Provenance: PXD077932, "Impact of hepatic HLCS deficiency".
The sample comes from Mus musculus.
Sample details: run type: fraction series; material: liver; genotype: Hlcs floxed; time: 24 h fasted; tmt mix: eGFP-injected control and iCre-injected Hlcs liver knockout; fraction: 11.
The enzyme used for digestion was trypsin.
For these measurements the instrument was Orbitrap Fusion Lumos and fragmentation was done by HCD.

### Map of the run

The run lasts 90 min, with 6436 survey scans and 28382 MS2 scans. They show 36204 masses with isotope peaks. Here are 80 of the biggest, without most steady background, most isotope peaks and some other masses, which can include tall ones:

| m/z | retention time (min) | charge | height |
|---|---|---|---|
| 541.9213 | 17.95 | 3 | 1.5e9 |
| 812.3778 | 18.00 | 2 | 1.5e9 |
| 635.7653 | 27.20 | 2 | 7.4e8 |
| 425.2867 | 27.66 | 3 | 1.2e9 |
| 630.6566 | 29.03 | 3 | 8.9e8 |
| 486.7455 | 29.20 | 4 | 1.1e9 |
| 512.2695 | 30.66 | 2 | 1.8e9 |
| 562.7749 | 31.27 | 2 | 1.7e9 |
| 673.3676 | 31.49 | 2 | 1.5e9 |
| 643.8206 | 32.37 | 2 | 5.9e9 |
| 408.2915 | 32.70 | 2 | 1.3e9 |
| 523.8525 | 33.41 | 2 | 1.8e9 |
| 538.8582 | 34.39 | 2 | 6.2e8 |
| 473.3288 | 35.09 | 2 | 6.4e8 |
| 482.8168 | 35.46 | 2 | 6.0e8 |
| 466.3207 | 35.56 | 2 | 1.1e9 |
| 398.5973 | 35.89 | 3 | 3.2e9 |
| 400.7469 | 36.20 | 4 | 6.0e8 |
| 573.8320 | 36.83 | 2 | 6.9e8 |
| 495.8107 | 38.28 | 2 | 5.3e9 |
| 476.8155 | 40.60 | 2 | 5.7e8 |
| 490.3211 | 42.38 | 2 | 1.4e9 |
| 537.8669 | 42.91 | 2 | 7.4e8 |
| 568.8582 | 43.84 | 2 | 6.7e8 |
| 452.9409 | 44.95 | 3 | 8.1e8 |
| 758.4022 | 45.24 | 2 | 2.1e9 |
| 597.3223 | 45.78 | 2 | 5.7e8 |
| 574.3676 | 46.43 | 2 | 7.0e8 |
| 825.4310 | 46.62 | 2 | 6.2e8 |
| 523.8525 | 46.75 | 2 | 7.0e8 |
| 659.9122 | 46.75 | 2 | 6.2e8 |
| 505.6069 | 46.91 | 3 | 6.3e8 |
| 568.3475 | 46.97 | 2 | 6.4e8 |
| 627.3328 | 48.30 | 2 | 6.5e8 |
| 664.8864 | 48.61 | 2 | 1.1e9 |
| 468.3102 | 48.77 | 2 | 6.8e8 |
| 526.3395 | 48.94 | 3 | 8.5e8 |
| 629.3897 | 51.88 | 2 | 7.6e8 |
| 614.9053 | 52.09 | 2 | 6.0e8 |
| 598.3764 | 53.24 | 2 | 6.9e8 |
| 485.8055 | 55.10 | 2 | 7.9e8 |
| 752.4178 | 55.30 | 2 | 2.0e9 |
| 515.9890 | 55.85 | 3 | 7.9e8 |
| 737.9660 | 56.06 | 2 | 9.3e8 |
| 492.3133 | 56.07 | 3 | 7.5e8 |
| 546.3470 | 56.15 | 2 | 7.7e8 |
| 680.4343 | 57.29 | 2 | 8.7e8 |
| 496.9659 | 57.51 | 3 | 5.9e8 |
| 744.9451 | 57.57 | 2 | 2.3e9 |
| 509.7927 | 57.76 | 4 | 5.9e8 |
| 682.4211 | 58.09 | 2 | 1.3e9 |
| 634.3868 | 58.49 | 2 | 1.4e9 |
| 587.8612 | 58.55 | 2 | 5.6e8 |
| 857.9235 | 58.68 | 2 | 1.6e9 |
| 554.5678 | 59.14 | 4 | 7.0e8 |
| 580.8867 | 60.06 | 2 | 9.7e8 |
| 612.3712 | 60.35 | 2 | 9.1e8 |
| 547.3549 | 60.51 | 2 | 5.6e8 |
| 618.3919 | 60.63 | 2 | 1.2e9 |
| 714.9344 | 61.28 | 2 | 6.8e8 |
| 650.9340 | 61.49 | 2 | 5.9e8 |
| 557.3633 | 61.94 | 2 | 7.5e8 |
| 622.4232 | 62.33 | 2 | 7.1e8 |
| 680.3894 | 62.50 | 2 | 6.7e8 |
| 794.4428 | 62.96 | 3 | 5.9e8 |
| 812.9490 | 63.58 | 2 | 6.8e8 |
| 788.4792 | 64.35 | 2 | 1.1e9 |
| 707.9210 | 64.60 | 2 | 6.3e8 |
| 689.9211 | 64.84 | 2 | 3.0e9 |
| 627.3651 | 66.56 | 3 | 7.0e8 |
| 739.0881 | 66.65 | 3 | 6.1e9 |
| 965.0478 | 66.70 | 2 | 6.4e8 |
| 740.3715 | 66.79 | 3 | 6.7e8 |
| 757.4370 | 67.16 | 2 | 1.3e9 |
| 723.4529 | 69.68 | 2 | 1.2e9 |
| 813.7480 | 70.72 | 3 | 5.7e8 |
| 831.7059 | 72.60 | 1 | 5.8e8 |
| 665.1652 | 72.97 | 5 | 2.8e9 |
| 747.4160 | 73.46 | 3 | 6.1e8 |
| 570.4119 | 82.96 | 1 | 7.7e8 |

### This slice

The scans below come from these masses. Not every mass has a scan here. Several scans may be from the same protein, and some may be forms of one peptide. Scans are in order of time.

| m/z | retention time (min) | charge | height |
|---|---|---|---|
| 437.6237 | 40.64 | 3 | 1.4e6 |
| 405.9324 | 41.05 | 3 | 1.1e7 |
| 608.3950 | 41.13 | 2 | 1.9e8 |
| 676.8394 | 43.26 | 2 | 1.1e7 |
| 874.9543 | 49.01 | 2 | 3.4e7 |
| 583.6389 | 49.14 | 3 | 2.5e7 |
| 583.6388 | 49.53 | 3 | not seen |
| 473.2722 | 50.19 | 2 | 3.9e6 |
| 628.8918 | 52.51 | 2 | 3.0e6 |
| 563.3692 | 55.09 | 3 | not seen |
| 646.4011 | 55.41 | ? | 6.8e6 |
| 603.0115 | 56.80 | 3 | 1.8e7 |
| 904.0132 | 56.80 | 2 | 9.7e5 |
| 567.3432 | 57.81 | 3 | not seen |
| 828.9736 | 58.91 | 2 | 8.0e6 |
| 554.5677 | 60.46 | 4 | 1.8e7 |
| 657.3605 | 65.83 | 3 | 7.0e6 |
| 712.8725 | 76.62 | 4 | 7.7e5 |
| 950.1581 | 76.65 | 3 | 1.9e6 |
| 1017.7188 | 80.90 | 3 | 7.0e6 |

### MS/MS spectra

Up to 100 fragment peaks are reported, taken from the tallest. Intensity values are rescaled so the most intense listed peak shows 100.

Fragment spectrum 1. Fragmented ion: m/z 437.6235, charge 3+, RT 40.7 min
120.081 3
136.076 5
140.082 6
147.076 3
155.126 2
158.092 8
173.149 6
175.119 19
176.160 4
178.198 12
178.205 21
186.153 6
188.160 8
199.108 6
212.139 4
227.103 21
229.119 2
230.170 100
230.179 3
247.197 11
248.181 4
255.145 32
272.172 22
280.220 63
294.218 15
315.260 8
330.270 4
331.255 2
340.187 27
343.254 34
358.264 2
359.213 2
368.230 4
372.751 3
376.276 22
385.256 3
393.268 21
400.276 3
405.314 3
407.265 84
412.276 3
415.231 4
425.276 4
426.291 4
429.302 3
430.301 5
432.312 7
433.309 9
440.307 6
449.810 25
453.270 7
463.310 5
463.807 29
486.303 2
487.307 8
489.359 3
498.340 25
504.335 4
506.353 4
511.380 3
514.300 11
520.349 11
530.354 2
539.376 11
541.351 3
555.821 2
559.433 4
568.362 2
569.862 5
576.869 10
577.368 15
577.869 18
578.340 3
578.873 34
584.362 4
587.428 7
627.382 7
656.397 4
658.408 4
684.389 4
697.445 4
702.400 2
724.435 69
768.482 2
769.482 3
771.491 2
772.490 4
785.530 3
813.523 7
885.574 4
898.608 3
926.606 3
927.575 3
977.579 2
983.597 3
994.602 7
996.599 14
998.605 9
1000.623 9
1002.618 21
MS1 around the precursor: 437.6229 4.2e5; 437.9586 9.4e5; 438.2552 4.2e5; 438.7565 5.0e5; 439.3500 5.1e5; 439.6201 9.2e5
Best candidate: [+229.1629]-K[+229.1629]PEIIPR
Chance of being right: 99%
Peaks accounted for: 158.092 -> y(1)-NH3, 175.119 -> y(1), 230.170 -> cleaved tag, 255.145 -> y(2)-NH3, 272.172 -> y(2), 294.218 -> b(1)++, 340.187 -> PEI internal, 368.230 -> y(3)-NH3, 385.256 -> y(3), 407.265 -> b(3)++, 453.270 -> PEII internal, 463.807 -> b(4)++, 498.340 -> y(4), 520.349 -> b(5)++, 559.433 -> a(1), 587.428 -> b(1), 627.382 -> y(5), 724.435 -> y(6), 785.530 -> a(3), 813.523 -> b(3), 898.608 -> a(4), 926.606 -> b(4)

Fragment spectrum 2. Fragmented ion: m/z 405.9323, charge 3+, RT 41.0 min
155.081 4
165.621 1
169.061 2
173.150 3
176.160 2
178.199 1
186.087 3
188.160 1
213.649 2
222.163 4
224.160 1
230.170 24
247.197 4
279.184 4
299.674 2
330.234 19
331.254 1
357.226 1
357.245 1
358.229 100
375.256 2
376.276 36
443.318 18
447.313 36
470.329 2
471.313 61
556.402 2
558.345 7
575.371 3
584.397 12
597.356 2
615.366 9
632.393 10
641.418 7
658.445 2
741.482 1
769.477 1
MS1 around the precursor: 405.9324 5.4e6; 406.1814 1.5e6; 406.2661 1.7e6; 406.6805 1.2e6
Best candidate: [+229.1629]-QILGQAK[+229.1629]
Chance of being right: 99%
Peaks accounted for: 186.087 -> GQ internal, 224.160 -> y(2)++, 230.170 -> cleaved tag, 330.234 -> a(1), 358.229 -> b(1), 376.276 -> y(1), 443.318 -> a(2), 447.313 -> y(2), 471.313 -> b(2), 556.402 -> a(3), 558.345 -> y(3)-NH3, 575.371 -> y(3), 584.397 -> b(3), 615.366 -> y(4)-NH3, 632.393 -> y(4), 641.418 -> b(4), 741.482 -> a(5), 769.477 -> b(5)

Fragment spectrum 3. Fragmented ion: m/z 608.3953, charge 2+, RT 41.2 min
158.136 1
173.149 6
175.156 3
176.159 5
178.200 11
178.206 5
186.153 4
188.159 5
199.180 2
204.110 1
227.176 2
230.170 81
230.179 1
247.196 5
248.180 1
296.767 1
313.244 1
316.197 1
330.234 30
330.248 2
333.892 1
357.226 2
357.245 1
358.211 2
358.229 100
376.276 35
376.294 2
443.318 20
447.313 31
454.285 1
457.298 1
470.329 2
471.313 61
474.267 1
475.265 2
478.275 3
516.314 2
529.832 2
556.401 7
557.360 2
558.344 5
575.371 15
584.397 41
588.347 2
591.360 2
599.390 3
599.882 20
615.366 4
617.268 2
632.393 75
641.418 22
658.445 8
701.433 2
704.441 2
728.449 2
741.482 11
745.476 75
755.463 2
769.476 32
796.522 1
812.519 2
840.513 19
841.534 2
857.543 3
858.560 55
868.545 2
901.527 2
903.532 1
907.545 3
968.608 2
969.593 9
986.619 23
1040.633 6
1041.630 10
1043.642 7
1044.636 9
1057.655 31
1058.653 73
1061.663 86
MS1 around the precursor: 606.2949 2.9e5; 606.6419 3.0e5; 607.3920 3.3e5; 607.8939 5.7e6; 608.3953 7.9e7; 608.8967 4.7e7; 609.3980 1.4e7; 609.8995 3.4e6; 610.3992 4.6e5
Same neutral mass as scan 2, at another charge and at about the same time. Shared peaks include scan 2's b(2), b(3), b(4), b(5), y(1), y(2), y(3) and y(4).
Best candidate: [+229.1629]-QILGQAK[+229.1629]
Chance of being right: 99%
Peaks accounted for: 199.180 -> IL-CO internal, 227.176 -> IL internal, 230.170 -> cleaved tag, 330.234 -> a(1), 358.229 -> b(1), 376.276 -> y(1), 443.318 -> a(2), 447.313 -> y(2), 454.285 -> b(2)-NH3, 471.313 -> b(2), 556.401 -> a(3), 557.360 -> y(3)-H2O, 558.344 -> y(3)-NH3, 575.371 -> y(3), 584.397 -> b(3), 599.390 -> precursor-H2O++, 599.882 -> precursor-NH3++, 615.366 -> y(4)-NH3, 632.393 -> y(4), 641.418 -> b(4), 728.449 -> y(5)-NH3, 741.482 -> a(5), 745.476 -> y(5), 769.476 -> b(5), 812.519 -> a(6), 840.513 -> b(6), 841.534 -> y(6)-NH3, 858.560 -> y(6)

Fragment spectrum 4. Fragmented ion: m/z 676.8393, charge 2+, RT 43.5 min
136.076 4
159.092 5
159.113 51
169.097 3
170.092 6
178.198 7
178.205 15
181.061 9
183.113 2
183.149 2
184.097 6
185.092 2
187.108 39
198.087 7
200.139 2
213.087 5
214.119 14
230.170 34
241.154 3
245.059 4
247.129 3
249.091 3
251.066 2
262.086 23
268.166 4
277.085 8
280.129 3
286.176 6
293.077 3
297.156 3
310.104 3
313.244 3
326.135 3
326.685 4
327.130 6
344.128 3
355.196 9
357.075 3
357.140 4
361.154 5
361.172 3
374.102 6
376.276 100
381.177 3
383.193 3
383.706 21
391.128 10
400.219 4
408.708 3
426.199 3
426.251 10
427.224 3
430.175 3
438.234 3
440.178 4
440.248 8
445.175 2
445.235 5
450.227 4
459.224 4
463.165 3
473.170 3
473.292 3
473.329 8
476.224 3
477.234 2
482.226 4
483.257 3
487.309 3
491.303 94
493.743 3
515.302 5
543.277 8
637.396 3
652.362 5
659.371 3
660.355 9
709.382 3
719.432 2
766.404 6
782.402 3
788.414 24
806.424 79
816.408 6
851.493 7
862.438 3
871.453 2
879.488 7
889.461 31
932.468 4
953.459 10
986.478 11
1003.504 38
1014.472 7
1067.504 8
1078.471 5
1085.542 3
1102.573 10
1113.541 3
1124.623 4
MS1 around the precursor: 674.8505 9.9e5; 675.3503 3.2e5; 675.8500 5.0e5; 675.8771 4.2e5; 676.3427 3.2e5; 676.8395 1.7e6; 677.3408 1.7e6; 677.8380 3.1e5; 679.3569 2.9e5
Best candidate: SVVNM[+15.9949]EWDK[+229.1629]
Chance of being right: 99%
Peaks accounted for: 159.092 -> imm. W, 159.113 -> a(2), 169.097 -> b(2)-H2O, 187.108 -> b(2), 214.119 -> VN internal, 230.170 -> cleaved tag, 249.091 -> M[+15.9949]E-CO internal, 262.086 -> NM[+15.9949] internal, 268.166 -> b(3)-H2O, 277.085 -> M[+15.9949]E internal, 286.176 -> b(3), 361.154 -> VNM[+15.9949] internal, 376.276 -> y(1), 383.193 -> b(4)-NH3, 391.128 -> NM[+15.9949]E internal, 400.219 -> b(4), 445.235 -> y(5)-CH4SO++, 463.165 -> M[+15.9949]EW internal, 473.292 -> y(2)-H2O, 477.234 -> y(5)++, 483.257 -> b(5)-CH4SO, 491.303 -> y(2), 659.371 -> y(3)-H2O, 660.355 -> y(3)-NH3, 788.414 -> y(4)-H2O, 806.424 -> y(4), 889.461 -> y(5)-CH4SO, 953.459 -> y(5), 1003.504 -> y(6)-CH4SO, 1067.504 -> y(6), 1102.573 -> y(7)-CH4SO

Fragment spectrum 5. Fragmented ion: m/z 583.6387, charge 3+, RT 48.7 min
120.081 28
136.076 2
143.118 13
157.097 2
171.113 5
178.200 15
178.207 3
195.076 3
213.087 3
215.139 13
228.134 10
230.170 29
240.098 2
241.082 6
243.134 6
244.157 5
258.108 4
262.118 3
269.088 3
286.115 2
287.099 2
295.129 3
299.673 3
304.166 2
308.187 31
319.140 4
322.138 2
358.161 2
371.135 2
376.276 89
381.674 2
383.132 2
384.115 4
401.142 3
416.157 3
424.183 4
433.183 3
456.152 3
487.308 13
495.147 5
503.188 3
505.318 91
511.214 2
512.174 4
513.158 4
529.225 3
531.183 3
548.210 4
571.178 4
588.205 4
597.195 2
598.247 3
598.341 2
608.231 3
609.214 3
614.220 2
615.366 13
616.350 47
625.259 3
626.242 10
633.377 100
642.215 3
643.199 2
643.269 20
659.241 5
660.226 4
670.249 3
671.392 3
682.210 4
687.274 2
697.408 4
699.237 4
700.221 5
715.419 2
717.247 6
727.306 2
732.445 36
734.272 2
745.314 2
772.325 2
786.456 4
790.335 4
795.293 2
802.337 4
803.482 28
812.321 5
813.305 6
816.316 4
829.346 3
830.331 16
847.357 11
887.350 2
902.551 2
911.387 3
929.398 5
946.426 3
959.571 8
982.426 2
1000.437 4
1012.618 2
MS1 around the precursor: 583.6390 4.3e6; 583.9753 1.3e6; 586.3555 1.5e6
Best candidate: IEDGNNFGVAVQEK[+229.1629]
Chance of being right: 99%
Peaks accounted for: 120.081 -> imm. F, 143.118 -> VA-CO internal, 157.097 -> GV internal, 171.113 -> VA internal, 215.139 -> a(2), 228.134 -> VQ internal, 230.170 -> cleaved tag, 240.098 -> QE-H2O internal, 243.134 -> b(2), 244.157 -> y(2)-H2O++, 258.108 -> QE internal, 262.118 -> NF internal, 286.115 -> GNN internal, 287.099 -> DGN internal, 304.166 -> FGV internal, 308.187 -> y(3)-H2O++, 319.140 -> NFG internal, 358.161 -> b(3), 376.276 -> y(1), 401.142 -> DGNN internal, 433.183 -> GNNF internal, 487.308 -> y(2)-H2O, 505.318 -> y(2), 511.214 -> b(5)-H2O, 529.225 -> b(5), 615.366 -> y(3)-H2O, 616.350 -> y(3)-NH3, 625.259 -> b(6)-H2O, 626.242 -> b(6)-NH3, 633.377 -> y(3), 643.269 -> b(6), 715.419 -> y(4)-NH3, 732.445 -> y(4), 772.325 -> b(7)-H2O, 786.456 -> y(5)-NH3, 790.335 -> b(7), 803.482 -> y(5), 829.346 -> b(8)-H2O, 830.331 -> b(8)-NH3, 847.357 -> b(8), 902.551 -> y(6), 929.398 -> b(9)-NH3, 946.426 -> b(9), 959.571 -> y(7), 1000.437 -> b(10)-NH3

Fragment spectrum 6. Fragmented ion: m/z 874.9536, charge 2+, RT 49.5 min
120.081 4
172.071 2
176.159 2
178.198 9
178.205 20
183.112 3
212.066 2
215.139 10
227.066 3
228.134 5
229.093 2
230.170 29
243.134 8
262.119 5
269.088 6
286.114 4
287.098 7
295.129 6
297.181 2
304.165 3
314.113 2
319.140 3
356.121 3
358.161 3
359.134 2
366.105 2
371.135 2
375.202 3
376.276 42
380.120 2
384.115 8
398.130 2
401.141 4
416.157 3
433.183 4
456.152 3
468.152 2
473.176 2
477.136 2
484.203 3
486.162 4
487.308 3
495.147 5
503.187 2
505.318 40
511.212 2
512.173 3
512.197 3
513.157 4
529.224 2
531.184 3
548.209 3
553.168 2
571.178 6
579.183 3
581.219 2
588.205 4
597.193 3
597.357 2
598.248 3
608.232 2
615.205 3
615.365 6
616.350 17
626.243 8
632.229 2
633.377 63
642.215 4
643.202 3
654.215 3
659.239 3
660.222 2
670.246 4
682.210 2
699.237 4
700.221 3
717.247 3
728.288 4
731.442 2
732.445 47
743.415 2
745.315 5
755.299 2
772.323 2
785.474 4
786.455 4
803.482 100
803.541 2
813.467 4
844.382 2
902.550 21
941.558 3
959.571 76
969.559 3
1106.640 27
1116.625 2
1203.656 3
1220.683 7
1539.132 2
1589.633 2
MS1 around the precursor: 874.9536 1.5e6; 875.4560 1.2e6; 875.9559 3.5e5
Same neutral mass as scan 5, in a different charge state. Shared peaks include scan 5's b(5), y(1), y(2), y(3), y(4), y(5), y(6) and y(7).
Best candidate: IEDGNNFGVAVQEK[+229.1629]
Chance of being right: 99%
Peaks accounted for: 120.081 -> imm. F, 172.071 -> GN internal, 215.139 -> a(2), 228.134 -> VQ internal, 229.093 -> NN internal, 230.170 -> cleaved tag, 243.134 -> b(2), 262.119 -> NF internal, 286.114 -> GNN internal, 287.098 -> DGN internal, 304.165 -> FGV internal, 319.140 -> NFG internal, 358.161 -> b(3), 375.202 -> FGVA internal, 376.276 -> y(1), 401.141 -> DGNN internal, 433.183 -> GNNF internal, 487.308 -> y(2)-H2O, 505.318 -> y(2), 511.212 -> b(5)-H2O, 512.197 -> b(5)-NH3, 529.224 -> b(5), 615.365 -> y(3)-H2O, 616.350 -> y(3)-NH3, 626.243 -> b(6)-NH3, 633.377 -> y(3), 732.445 -> y(4), 772.323 -> b(7)-H2O, 785.474 -> y(5)-H2O, 786.455 -> y(5)-NH3, 803.482 -> y(5), 902.550 -> y(6), 941.558 -> y(7)-H2O, 959.571 -> y(7), 1106.640 -> y(8), 1203.656 -> y(9)-NH3, 1220.683 -> y(9)

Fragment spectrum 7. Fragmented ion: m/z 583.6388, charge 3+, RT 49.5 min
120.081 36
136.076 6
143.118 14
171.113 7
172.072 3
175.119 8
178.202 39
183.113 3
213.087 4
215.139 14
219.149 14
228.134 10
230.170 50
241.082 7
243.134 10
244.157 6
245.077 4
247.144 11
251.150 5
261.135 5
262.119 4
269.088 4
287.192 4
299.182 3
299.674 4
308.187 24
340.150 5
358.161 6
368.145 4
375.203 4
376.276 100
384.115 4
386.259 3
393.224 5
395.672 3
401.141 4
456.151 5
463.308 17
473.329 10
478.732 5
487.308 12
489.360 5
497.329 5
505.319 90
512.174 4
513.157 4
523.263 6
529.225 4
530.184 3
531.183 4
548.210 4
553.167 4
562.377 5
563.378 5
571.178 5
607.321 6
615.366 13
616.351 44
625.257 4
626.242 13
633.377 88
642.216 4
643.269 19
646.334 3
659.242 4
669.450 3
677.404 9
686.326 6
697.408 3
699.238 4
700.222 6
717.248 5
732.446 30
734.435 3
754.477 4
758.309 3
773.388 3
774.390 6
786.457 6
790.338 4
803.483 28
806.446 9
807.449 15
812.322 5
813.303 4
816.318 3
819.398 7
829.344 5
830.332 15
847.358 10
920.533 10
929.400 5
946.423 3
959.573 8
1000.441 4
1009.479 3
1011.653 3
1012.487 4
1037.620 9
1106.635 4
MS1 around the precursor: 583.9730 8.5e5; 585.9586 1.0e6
The same precursor as scan 5. The peaks in common include scan 5's b(8), b(9), y(1), y(2), y(3), y(4), y(5) and y(7).
Best candidate: IEDGNNFGVAVQEK[+229.1629]
Chance of being right: 99%
Peaks accounted for: 120.081 -> imm. F, 143.118 -> VA-CO internal, 171.113 -> VA internal, 172.072 -> GN internal, 215.139 -> a(2), 228.134 -> VQ internal, 230.170 -> cleaved tag, 243.134 -> b(2), 244.157 -> y(2)-H2O++, 245.077 -> ED internal, 262.119 -> NF internal, 308.187 -> y(3)-H2O++, 340.150 -> b(3)-H2O, 358.161 -> b(3), 375.203 -> FGVA internal, 376.276 -> y(1), 401.141 -> DGNN internal, 487.308 -> y(2)-H2O, 505.319 -> y(2), 529.225 -> b(5), 615.366 -> y(3)-H2O, 616.351 -> y(3)-NH3, 625.257 -> b(6)-H2O, 626.242 -> b(6)-NH3, 633.377 -> y(3), 643.269 -> b(6), 732.446 -> y(4), 786.457 -> y(5)-NH3, 790.338 -> b(7), 803.483 -> y(5), 829.344 -> b(8)-H2O, 830.332 -> b(8)-NH3, 847.358 -> b(8), 929.400 -> b(9)-NH3, 946.423 -> b(9), 959.573 -> y(7), 1000.441 -> b(10)-NH3, 1106.635 -> y(8)

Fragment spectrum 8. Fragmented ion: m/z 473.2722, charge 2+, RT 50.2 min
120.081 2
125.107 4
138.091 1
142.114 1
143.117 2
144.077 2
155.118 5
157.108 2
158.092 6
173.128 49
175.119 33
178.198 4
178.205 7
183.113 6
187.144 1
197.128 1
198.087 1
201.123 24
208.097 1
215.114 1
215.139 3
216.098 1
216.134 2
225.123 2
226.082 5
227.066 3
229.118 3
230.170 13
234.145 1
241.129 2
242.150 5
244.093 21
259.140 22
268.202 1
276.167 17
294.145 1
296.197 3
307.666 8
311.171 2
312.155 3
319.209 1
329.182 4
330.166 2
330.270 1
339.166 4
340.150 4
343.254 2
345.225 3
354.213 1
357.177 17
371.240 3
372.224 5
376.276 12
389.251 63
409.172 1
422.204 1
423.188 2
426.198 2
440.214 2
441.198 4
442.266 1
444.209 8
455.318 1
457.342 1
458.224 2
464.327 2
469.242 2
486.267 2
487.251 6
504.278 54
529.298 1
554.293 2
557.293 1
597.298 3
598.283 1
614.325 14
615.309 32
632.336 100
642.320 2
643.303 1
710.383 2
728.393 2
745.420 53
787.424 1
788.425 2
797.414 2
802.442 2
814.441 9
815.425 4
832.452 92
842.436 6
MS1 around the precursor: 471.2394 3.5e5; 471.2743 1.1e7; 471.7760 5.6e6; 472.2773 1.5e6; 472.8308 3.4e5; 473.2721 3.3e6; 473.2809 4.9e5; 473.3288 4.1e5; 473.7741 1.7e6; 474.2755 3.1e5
Best candidate: LSIQDITR
Chance of being right: 99%
Peaks accounted for: 157.108 -> y(1)-H2O, 158.092 -> y(1)-NH3, 173.128 -> a(2), 175.119 -> y(1), 183.113 -> b(2)-H2O, 187.144 -> IT-CO internal, 197.128 -> IT-H2O internal, 201.123 -> b(2), 215.139 -> IT internal, 216.098 -> QD-CO internal, 229.118 -> DI internal, 242.150 -> IQ internal, 244.093 -> QD internal, 259.140 -> y(2)-NH3, 276.167 -> y(2), 296.197 -> b(3)-H2O, 307.666 -> y(5)-H2O++, 311.171 -> SIQ-H2O internal, 312.155 -> DIT-H2O internal, 329.182 -> SIQ internal, 330.166 -> DIT internal, 357.177 -> IQD internal, 371.240 -> y(3)-H2O, 372.224 -> y(3)-NH3, 389.251 -> y(3), 442.266 -> b(4), 444.209 -> SIQD internal, 458.224 -> QDIT internal, 486.267 -> y(4)-H2O, 487.251 -> y(4)-NH3, 504.278 -> y(4), 529.298 -> a(5), 557.293 -> b(5), 614.325 -> y(5)-H2O, 615.309 -> y(5)-NH3, 632.336 -> y(5), 728.393 -> y(6)-NH3, 745.420 -> y(6), 814.441 -> y(7)-H2O, 815.425 -> y(7)-NH3, 832.452 -> y(7)

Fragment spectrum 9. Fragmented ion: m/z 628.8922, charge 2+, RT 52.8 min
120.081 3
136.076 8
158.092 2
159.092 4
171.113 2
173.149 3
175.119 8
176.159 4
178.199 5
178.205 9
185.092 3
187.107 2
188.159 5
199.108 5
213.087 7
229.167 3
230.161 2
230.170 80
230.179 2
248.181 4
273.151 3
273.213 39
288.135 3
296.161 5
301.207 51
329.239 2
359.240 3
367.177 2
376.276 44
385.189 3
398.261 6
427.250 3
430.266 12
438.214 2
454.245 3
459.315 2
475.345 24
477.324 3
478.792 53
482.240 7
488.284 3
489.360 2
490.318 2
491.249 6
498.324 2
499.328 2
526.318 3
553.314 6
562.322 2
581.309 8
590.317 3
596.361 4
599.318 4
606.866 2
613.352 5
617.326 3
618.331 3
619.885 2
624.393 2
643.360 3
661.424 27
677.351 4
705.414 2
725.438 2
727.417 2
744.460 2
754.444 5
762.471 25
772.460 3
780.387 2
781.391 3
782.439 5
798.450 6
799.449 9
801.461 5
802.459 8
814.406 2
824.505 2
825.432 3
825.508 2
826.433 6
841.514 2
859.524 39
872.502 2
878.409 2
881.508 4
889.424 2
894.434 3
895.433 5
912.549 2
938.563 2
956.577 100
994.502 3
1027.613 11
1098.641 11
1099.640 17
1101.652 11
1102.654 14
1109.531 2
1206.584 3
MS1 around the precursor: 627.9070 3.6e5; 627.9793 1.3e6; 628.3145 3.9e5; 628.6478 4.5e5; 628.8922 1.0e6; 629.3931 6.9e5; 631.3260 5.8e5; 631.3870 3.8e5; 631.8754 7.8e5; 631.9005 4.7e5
Best candidate: [+229.1629]-APPTWVK[+229.1629]
Chance of being right: 99%
Peaks accounted for: 159.092 -> imm. W, 171.113 -> PT-CO internal, 199.108 -> PT internal, 230.170 -> cleaved tag, 273.213 -> a(1), 288.135 -> TW internal, 296.161 -> PPT internal, 301.207 -> b(1), 367.177 -> PTW-H2O internal, 376.276 -> y(1), 385.189 -> PTW internal, 398.261 -> b(2), 430.266 -> y(5)++, 475.345 -> y(2), 478.792 -> y(6)++, 482.240 -> PPTW internal, 581.309 -> PPTWV internal, 596.361 -> b(4), 619.885 -> precursor-H2O++, 661.424 -> y(3), 744.460 -> y(4)-H2O, 754.444 -> a(5), 762.471 -> y(4), 782.439 -> b(5), 841.514 -> y(5)-H2O, 859.524 -> y(5), 881.508 -> b(6), 938.563 -> y(6)-H2O, 956.577 -> y(6)

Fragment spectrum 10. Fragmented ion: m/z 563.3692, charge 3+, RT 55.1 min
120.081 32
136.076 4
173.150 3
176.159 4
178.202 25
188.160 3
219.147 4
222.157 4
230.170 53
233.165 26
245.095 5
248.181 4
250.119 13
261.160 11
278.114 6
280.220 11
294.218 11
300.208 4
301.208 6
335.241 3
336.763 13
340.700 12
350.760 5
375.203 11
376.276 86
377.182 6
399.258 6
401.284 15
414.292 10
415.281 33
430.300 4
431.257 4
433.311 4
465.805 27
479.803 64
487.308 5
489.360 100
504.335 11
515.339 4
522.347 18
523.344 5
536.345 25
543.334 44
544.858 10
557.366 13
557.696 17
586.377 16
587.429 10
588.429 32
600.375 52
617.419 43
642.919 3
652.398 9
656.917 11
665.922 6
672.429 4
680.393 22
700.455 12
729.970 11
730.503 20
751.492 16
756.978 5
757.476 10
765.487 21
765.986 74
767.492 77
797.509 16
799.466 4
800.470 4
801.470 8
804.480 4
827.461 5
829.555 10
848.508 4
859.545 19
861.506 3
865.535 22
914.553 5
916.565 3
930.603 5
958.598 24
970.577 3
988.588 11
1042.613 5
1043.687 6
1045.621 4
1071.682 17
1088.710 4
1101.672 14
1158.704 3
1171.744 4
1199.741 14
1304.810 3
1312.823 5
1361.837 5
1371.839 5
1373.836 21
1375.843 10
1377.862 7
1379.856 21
Best candidate: [+229.1629]-K[+229.1629]LEELQLK[+229.1629]
Chance of being right: 99%
Peaks accounted for: 230.170 -> cleaved tag, 294.218 -> b(1)++, 350.760 -> b(2)++, 376.276 -> y(1), 415.281 -> b(3)++, 479.803 -> b(4)++, 489.360 -> y(2), 536.345 -> b(5)++, 557.366 -> precursor-H2O+++, 557.696 -> precursor-NH3+++, 587.429 -> b(1), 600.375 -> b(6)++, 617.419 -> y(3), 656.917 -> b(7)++, 730.503 -> y(4), 829.555 -> b(3), 859.545 -> y(5), 930.603 -> a(4), 958.598 -> b(4), 970.577 -> y(6)-H2O, 988.588 -> y(6), 1043.687 -> a(5), 1071.682 -> b(5), 1101.672 -> y(7), 1171.744 -> a(6), 1199.741 -> b(6), 1312.823 -> b(7)

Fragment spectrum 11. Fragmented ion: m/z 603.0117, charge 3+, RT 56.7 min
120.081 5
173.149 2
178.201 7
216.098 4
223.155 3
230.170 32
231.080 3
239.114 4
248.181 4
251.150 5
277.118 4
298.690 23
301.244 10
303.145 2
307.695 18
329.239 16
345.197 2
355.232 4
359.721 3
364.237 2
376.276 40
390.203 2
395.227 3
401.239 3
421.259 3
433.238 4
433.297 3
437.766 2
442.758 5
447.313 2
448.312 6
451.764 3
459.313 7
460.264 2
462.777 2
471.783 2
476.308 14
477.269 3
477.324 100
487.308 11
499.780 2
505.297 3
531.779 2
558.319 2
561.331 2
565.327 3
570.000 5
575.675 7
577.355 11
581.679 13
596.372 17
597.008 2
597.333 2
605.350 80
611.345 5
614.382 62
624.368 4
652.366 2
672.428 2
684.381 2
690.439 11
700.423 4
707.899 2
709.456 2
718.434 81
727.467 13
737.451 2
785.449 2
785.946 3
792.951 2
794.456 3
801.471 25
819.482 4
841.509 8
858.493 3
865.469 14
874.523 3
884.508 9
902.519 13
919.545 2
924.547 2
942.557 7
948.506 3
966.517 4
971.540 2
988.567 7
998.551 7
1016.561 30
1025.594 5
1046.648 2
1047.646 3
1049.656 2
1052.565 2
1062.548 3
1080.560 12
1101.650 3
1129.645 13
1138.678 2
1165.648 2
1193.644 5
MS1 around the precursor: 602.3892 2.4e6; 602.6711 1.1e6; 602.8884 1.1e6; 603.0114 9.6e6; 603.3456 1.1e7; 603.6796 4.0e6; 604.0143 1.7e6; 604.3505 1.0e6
Best candidate: [+229.1629]-VFELM[+15.9949]TNLHTK[+229.1629]
Chance of being right: 99%
Peaks accounted for: 120.081 -> imm. F, 216.098 -> TN internal, 223.155 -> LH-CO internal, 230.170 -> cleaved tag, 239.114 -> HT internal, 251.150 -> LH internal, 277.118 -> FE internal, 298.690 -> y(3)-H2O++, 301.244 -> a(1), 307.695 -> y(3)++, 329.239 -> b(1), 355.232 -> y(4)-H2O++, 364.237 -> y(4)++, 376.276 -> y(1), 390.203 -> FEL internal, 421.259 -> y(5)++, 448.312 -> a(2), 459.313 -> y(2)-H2O, 462.777 -> y(6)-H2O++, 471.783 -> y(6)++, 476.308 -> b(2), 477.324 -> y(2), 577.355 -> a(3), 581.679 -> precursor-CH4SO+++, 596.372 -> y(3)-H2O, 597.008 -> precursor-H2O+++, 597.333 -> precursor-NH3+++, 605.350 -> b(3), 614.382 -> y(3), 690.439 -> a(4), 700.423 -> b(4)-H2O, 709.456 -> y(4)-H2O, 718.434 -> b(4), 727.467 -> y(4), 801.471 -> b(5)-CH4SO, 841.509 -> y(5), 865.469 -> b(5), 902.519 -> b(6)-CH4SO, 924.547 -> y(6)-H2O, 942.557 -> y(6), 948.506 -> b(6)-H2O, 966.517 -> b(6), 1016.561 -> b(7)-CH4SO, 1025.594 -> y(7)-CH4SO, 1052.565 -> a(7), 1062.548 -> b(7)-H2O, 1080.560 -> b(7), 1129.645 -> b(8)-CH4SO, 1138.678 -> y(8)-CH4SO, 1165.648 -> a(8), 1193.644 -> b(8)

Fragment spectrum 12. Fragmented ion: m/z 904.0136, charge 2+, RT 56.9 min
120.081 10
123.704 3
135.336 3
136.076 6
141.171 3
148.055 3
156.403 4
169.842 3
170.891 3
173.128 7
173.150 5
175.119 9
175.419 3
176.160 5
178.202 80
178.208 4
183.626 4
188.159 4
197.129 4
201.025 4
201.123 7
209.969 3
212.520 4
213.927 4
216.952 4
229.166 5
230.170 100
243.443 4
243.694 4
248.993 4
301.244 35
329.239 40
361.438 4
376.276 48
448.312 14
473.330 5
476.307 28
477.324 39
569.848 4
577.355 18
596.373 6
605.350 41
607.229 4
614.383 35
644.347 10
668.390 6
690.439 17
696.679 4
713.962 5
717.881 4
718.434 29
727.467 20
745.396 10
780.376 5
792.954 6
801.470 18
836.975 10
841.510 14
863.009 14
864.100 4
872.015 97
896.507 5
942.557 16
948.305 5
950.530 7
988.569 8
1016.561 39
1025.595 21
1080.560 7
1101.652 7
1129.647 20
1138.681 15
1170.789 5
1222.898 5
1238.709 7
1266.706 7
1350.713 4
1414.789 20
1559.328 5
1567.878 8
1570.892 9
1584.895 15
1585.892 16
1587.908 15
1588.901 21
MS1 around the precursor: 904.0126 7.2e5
The same neutral mass as scan 11, in a different charge state and at about the same time. Shared peaks include scan 11's b(4), b(7), y(1), y(2), y(3), y(4), y(5) and y(6).
Best candidate: [+229.1629]-VFELM[+15.9949]TNLHTK[+229.1629]
Chance of being right: 99%
Peaks accounted for: 120.081 -> imm. F, 230.170 -> cleaved tag, 301.244 -> a(1), 329.239 -> b(1), 376.276 -> y(1), 448.312 -> a(2), 476.307 -> b(2), 477.324 -> y(2), 577.355 -> a(3), 596.373 -> y(3)-H2O, 605.350 -> b(3), 614.383 -> y(3), 690.439 -> a(4), 718.434 -> b(4), 727.467 -> y(4), 801.470 -> b(5)-CH4SO, 841.510 -> y(5), 872.015 -> precursor-CH4SO++, 942.557 -> y(6), 1016.561 -> b(7)-CH4SO, 1025.595 -> y(7)-CH4SO, 1080.560 -> b(7), 1129.647 -> b(8)-CH4SO, 1138.681 -> y(8)-CH4SO, 1266.706 -> b(9)-CH4SO, 1414.789 -> y(10)-CH4SO

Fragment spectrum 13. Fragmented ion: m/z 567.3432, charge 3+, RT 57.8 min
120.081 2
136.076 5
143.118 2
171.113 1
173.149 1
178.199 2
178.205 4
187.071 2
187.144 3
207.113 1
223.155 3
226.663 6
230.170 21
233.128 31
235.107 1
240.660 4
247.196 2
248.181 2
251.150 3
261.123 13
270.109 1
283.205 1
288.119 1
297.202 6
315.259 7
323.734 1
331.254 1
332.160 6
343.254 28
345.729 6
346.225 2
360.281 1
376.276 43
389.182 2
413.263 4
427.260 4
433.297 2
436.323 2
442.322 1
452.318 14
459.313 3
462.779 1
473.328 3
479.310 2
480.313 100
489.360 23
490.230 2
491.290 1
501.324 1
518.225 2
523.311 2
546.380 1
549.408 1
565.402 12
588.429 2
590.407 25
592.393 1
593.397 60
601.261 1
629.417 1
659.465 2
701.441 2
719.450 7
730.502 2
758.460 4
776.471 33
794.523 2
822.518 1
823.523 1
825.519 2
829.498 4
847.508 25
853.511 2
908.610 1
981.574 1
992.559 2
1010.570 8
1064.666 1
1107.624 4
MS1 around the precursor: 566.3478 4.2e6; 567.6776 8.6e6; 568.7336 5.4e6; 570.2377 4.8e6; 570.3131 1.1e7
Best candidate: [+229.1629]-LHIPYAGETLK[+229.1629]
Chance of being right: 99%
Peaks accounted for: 136.076 -> imm. Y, 187.071 -> GE internal, 207.113 -> YA-CO internal, 223.155 -> HI-CO internal, 230.170 -> cleaved tag, 233.128 -> PY-CO internal, 235.107 -> YA internal, 240.660 -> b(2)++, 251.150 -> HI internal, 261.123 -> PY internal, 270.109 -> GET-H2O internal, 288.119 -> GET internal, 297.202 -> b(3)++, 315.259 -> a(1), 332.160 -> PYA internal, 343.254 -> b(1), 345.729 -> b(4)++, 376.276 -> y(1), 389.182 -> PYAG internal, 427.260 -> b(5)++, 452.318 -> a(2), 462.779 -> b(6)++, 480.313 -> b(2), 489.360 -> y(2), 491.290 -> b(7)++, 518.225 -> PYAGE internal, 565.402 -> a(3), 590.407 -> y(3), 593.397 -> b(3), 701.441 -> y(4)-H2O, 719.450 -> y(4), 758.460 -> y(5)-H2O, 776.471 -> y(5), 825.519 -> a(5), 829.498 -> y(6)-H2O, 847.508 -> y(6), 853.511 -> b(5), 981.574 -> b(7), 992.559 -> y(7)-H2O, 1010.570 -> y(7), 1107.624 -> y(8)

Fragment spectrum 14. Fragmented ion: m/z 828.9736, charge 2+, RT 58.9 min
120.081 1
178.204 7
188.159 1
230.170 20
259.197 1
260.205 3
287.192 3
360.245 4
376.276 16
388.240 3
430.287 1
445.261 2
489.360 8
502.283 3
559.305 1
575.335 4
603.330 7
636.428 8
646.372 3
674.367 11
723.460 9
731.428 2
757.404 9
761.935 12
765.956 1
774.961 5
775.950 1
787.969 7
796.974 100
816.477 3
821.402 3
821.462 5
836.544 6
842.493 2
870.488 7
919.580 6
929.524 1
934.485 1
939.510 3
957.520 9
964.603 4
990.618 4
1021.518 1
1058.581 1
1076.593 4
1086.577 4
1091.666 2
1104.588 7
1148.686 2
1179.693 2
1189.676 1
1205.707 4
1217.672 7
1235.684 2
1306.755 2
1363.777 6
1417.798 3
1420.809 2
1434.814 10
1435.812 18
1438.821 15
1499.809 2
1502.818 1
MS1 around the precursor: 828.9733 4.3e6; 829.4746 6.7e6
Best candidate: [+229.1629]-GTGGTAM[+15.9949]LSFLK[+229.1629]
Chance of being right: 99%
Peaks accounted for: 120.081 -> imm. F, 230.170 -> cleaved tag, 259.197 -> a(1), 287.192 -> b(1), 360.245 -> a(2), 376.276 -> y(1), 388.240 -> b(2), 445.261 -> b(3), 489.360 -> y(2), 502.283 -> b(4), 575.335 -> a(5), 603.330 -> b(5), 636.428 -> y(3), 646.372 -> a(6), 674.367 -> b(6), 723.460 -> y(4), 757.404 -> b(7)-CH4SO, 796.974 -> precursor-CH4SO++, 821.402 -> b(7), 836.544 -> y(5), 870.488 -> b(8)-CH4SO, 919.580 -> y(6)-CH4SO, 934.485 -> b(8), 957.520 -> b(9)-CH4SO, 990.618 -> y(7)-CH4SO, 1021.518 -> b(9), 1091.666 -> y(8)-CH4SO, 1104.588 -> b(10)-CH4SO, 1148.686 -> y(9)-CH4SO, 1205.707 -> y(10)-CH4SO, 1217.672 -> b(11)-CH4SO, 1306.755 -> y(11)-CH4SO

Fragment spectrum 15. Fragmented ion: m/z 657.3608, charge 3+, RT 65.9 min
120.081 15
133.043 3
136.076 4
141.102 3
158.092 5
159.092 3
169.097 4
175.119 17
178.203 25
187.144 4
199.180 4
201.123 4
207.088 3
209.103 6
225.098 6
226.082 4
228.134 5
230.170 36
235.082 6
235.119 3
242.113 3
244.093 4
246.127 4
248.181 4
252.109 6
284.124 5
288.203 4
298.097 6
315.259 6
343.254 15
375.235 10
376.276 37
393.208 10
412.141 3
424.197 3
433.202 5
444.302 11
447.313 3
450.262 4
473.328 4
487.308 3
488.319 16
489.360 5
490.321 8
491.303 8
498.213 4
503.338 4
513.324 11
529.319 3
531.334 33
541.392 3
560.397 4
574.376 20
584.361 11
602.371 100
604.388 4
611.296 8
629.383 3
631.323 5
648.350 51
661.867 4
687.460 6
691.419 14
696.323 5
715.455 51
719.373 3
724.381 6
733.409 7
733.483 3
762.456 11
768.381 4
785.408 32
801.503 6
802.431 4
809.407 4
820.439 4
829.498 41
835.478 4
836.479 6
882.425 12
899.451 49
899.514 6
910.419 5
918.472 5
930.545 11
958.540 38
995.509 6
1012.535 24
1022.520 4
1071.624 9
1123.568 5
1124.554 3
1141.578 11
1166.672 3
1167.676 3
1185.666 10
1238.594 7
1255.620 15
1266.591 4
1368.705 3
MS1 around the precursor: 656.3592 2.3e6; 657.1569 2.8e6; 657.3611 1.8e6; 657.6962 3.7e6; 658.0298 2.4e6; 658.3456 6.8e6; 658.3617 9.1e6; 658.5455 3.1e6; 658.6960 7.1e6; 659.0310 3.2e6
Best candidate: [+229.1629]-LTSAINELNHC[+57.0215]LSLR
Chance of being right: 99%
Peaks accounted for: 133.043 -> imm. C(cam), 158.092 -> y(1)-NH3, 175.119 -> y(1), 201.123 -> LS internal, 226.082 -> NE-H2O internal, 228.134 -> IN internal, 230.170 -> cleaved tag, 244.093 -> NE internal, 252.109 -> NH internal, 288.203 -> y(2), 298.097 -> HC[+57.0215] internal, 315.259 -> a(1), 343.254 -> b(1), 375.235 -> y(3), 393.208 -> y(6)++, 412.141 -> NHC[+57.0215] internal, 444.302 -> b(2), 488.319 -> y(4), 498.213 -> HC[+57.0215]LS internal, 503.338 -> a(3), 513.324 -> b(3)-H2O, 531.334 -> b(3), 574.376 -> a(4), 584.361 -> b(4)-H2O, 602.371 -> b(4), 631.323 -> y(5)-NH3, 648.350 -> y(5), 661.867 -> b(10)++, 687.460 -> a(5), 715.455 -> b(5), 768.381 -> y(6)-NH3, 785.408 -> y(6), 801.503 -> a(6), 829.498 -> b(6), 882.425 -> y(7)-NH3, 899.451 -> y(7), 930.545 -> a(7), 958.540 -> b(7), 995.509 -> y(8)-NH3, 1012.535 -> y(8), 1071.624 -> b(8), 1123.568 -> y(9)-H2O, 1124.554 -> y(9)-NH3, 1141.578 -> y(9), 1185.666 -> b(9), 1238.594 -> y(10)-NH3, 1255.620 -> y(10), 1368.705 -> y(11)

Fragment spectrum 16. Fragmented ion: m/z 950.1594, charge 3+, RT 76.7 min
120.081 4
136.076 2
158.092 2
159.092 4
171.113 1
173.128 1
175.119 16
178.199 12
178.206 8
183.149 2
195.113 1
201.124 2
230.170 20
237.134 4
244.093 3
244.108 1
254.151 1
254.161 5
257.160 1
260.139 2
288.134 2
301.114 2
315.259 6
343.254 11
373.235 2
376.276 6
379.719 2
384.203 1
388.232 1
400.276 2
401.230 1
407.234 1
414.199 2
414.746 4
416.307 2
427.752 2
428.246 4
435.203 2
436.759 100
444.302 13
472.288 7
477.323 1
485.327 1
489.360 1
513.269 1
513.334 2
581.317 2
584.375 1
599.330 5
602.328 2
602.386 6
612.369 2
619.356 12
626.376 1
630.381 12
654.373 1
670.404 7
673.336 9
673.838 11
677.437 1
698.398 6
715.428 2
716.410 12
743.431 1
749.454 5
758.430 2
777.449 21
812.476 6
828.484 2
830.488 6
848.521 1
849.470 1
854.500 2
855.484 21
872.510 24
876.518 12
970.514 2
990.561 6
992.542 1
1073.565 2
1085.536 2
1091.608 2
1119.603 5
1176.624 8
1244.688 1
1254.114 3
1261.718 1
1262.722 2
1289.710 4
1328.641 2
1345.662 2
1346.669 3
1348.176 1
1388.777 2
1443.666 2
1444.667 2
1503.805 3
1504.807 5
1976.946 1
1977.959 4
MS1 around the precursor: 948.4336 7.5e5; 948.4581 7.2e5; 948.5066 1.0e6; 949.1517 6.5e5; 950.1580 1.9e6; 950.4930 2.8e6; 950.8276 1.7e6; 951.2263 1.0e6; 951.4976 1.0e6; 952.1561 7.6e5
Best candidate: [+229.1629]-LTWFVNEGLVDGWDDPRFPTVR
Chance of being right: 99%
Peaks accounted for: 120.081 -> imm. F, 158.092 -> y(1)-NH3, 159.092 -> imm. W, 171.113 -> GL internal, 173.128 -> TV-CO internal, 175.119 -> y(1), 201.124 -> TV internal, 230.170 -> cleaved tag, 244.093 -> NE internal, 244.108 -> GW internal, 254.161 -> PR internal, 257.160 -> y(2)-NH3, 260.139 -> TW-CO internal, 288.134 -> TW internal, 301.114 -> NEG internal, 315.259 -> a(1), 343.254 -> b(1), 379.719 -> y(6)-NH3++, 388.232 -> y(6)++, 401.230 -> PRF internal, 414.199 -> NEGL internal, 416.307 -> a(2), 427.752 -> y(7)-H2O++, 428.246 -> y(7)-NH3++, 435.203 -> TWF internal, 436.759 -> y(7)++, 444.302 -> b(2), 472.288 -> y(4), 599.330 -> PRFPT internal, 602.328 -> y(5)-NH3, 602.386 -> a(3), 612.369 -> b(3)-H2O, 619.356 -> y(5), 630.381 -> b(3), 673.336 -> y(11)++, 673.838 -> y(11)++ M+1, 698.398 -> PRFPTV internal, 749.454 -> a(4), 758.430 -> y(6)-NH3, 777.449 -> b(4), 848.521 -> a(5), 854.500 -> y(7)-H2O, 855.484 -> y(7)-NH3, 872.510 -> y(7), 876.518 -> b(5), 970.514 -> y(8)-NH3, 990.561 -> b(6), 1085.536 -> y(9)-NH3, 1091.608 -> a(7), 1119.603 -> b(7), 1176.624 -> b(8), 1261.718 -> a(9), 1262.722 -> a(9) M+1, 1289.710 -> b(9), 1328.641 -> y(11)-NH3, 1345.662 -> y(11), 1346.669 -> y(11) M+1, 1388.777 -> b(10), 1443.666 -> y(12)-NH3, 1444.667 -> y(12)-NH3 M+1, 1503.805 -> b(11), 1504.807 -> b(11) M+1, 1976.946 -> b(15)

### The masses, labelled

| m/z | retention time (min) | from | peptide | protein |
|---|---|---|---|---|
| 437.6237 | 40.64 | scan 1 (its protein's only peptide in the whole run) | [+229.1629]-K[+229.1629]PEIIPR | Sh3d19 (rests on one peptide) |
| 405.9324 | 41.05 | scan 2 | [+229.1629]-QILGQAK[+229.1629] | Ndufa4 |
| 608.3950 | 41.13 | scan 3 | [+229.1629]-QILGQAK[+229.1629] | Ndufa4 |
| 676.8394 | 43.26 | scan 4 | SVVNM[+15.9949]EWDK[+229.1629] | Eprs1 |
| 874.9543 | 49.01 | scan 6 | IEDGNNFGVAVQEK[+229.1629] | Psme1 |
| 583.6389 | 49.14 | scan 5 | IEDGNNFGVAVQEK[+229.1629] | Psme1 |
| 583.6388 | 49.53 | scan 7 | IEDGNNFGVAVQEK[+229.1629] | Psme1 |
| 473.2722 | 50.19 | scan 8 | LSIQDITR | Ido2 |
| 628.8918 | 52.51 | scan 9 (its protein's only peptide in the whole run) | [+229.1629]-APPTWVK[+229.1629] | Abhd4 (rests on one peptide) |
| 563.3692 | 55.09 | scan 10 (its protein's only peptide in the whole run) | [+229.1629]-K[+229.1629]LEELQLK[+229.1629] | Ppp2r5a (rests on one peptide) |
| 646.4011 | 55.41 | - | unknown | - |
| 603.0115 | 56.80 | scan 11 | [+229.1629]-VFELM[+15.9949]TNLHTK[+229.1629] | Psme1 |
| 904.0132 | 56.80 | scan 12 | [+229.1629]-VFELM[+15.9949]TNLHTK[+229.1629] | Psme1 |
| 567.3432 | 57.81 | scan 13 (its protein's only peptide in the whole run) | [+229.1629]-LHIPYAGETLK[+229.1629] | Babam2 (rests on one peptide) |
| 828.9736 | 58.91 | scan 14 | [+229.1629]-GTGGTAM[+15.9949]LSFLK[+229.1629] | Ido2 |
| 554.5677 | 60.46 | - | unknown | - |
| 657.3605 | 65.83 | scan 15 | [+229.1629]-LTSAINELNHC[+57.0215]LSLR | Eprs1 |
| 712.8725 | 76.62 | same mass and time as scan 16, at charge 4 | [+229.1629]-LTWFVNEGLVDGWDDPRFPTVR | Eprs1 |
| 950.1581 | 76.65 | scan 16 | [+229.1629]-LTWFVNEGLVDGWDDPRFPTVR | Eprs1 |
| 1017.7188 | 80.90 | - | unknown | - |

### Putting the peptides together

- Scans 4, 15 and 16: 3 peptides of Bifunctional glutamate/proline--tRNA ligase (Eprs1, Q8CGC7). These scans cover residues 95-109, 438-459 and 483-491 of its 1512 residues.
- Scans 5, 6, 7, 11 and 12: 2 peptides of Proteasome activator complex subunit 1 (Psme1, P97371). These scans cover residues 142-166 of its 249 residues.
- Scans 8 and 14: 2 peptides of Indoleamine 2,3-dioxygenase 2 (Ido2, Q8R0V5). These scans cover residues 209-216 and 379-390 of its 405 residues.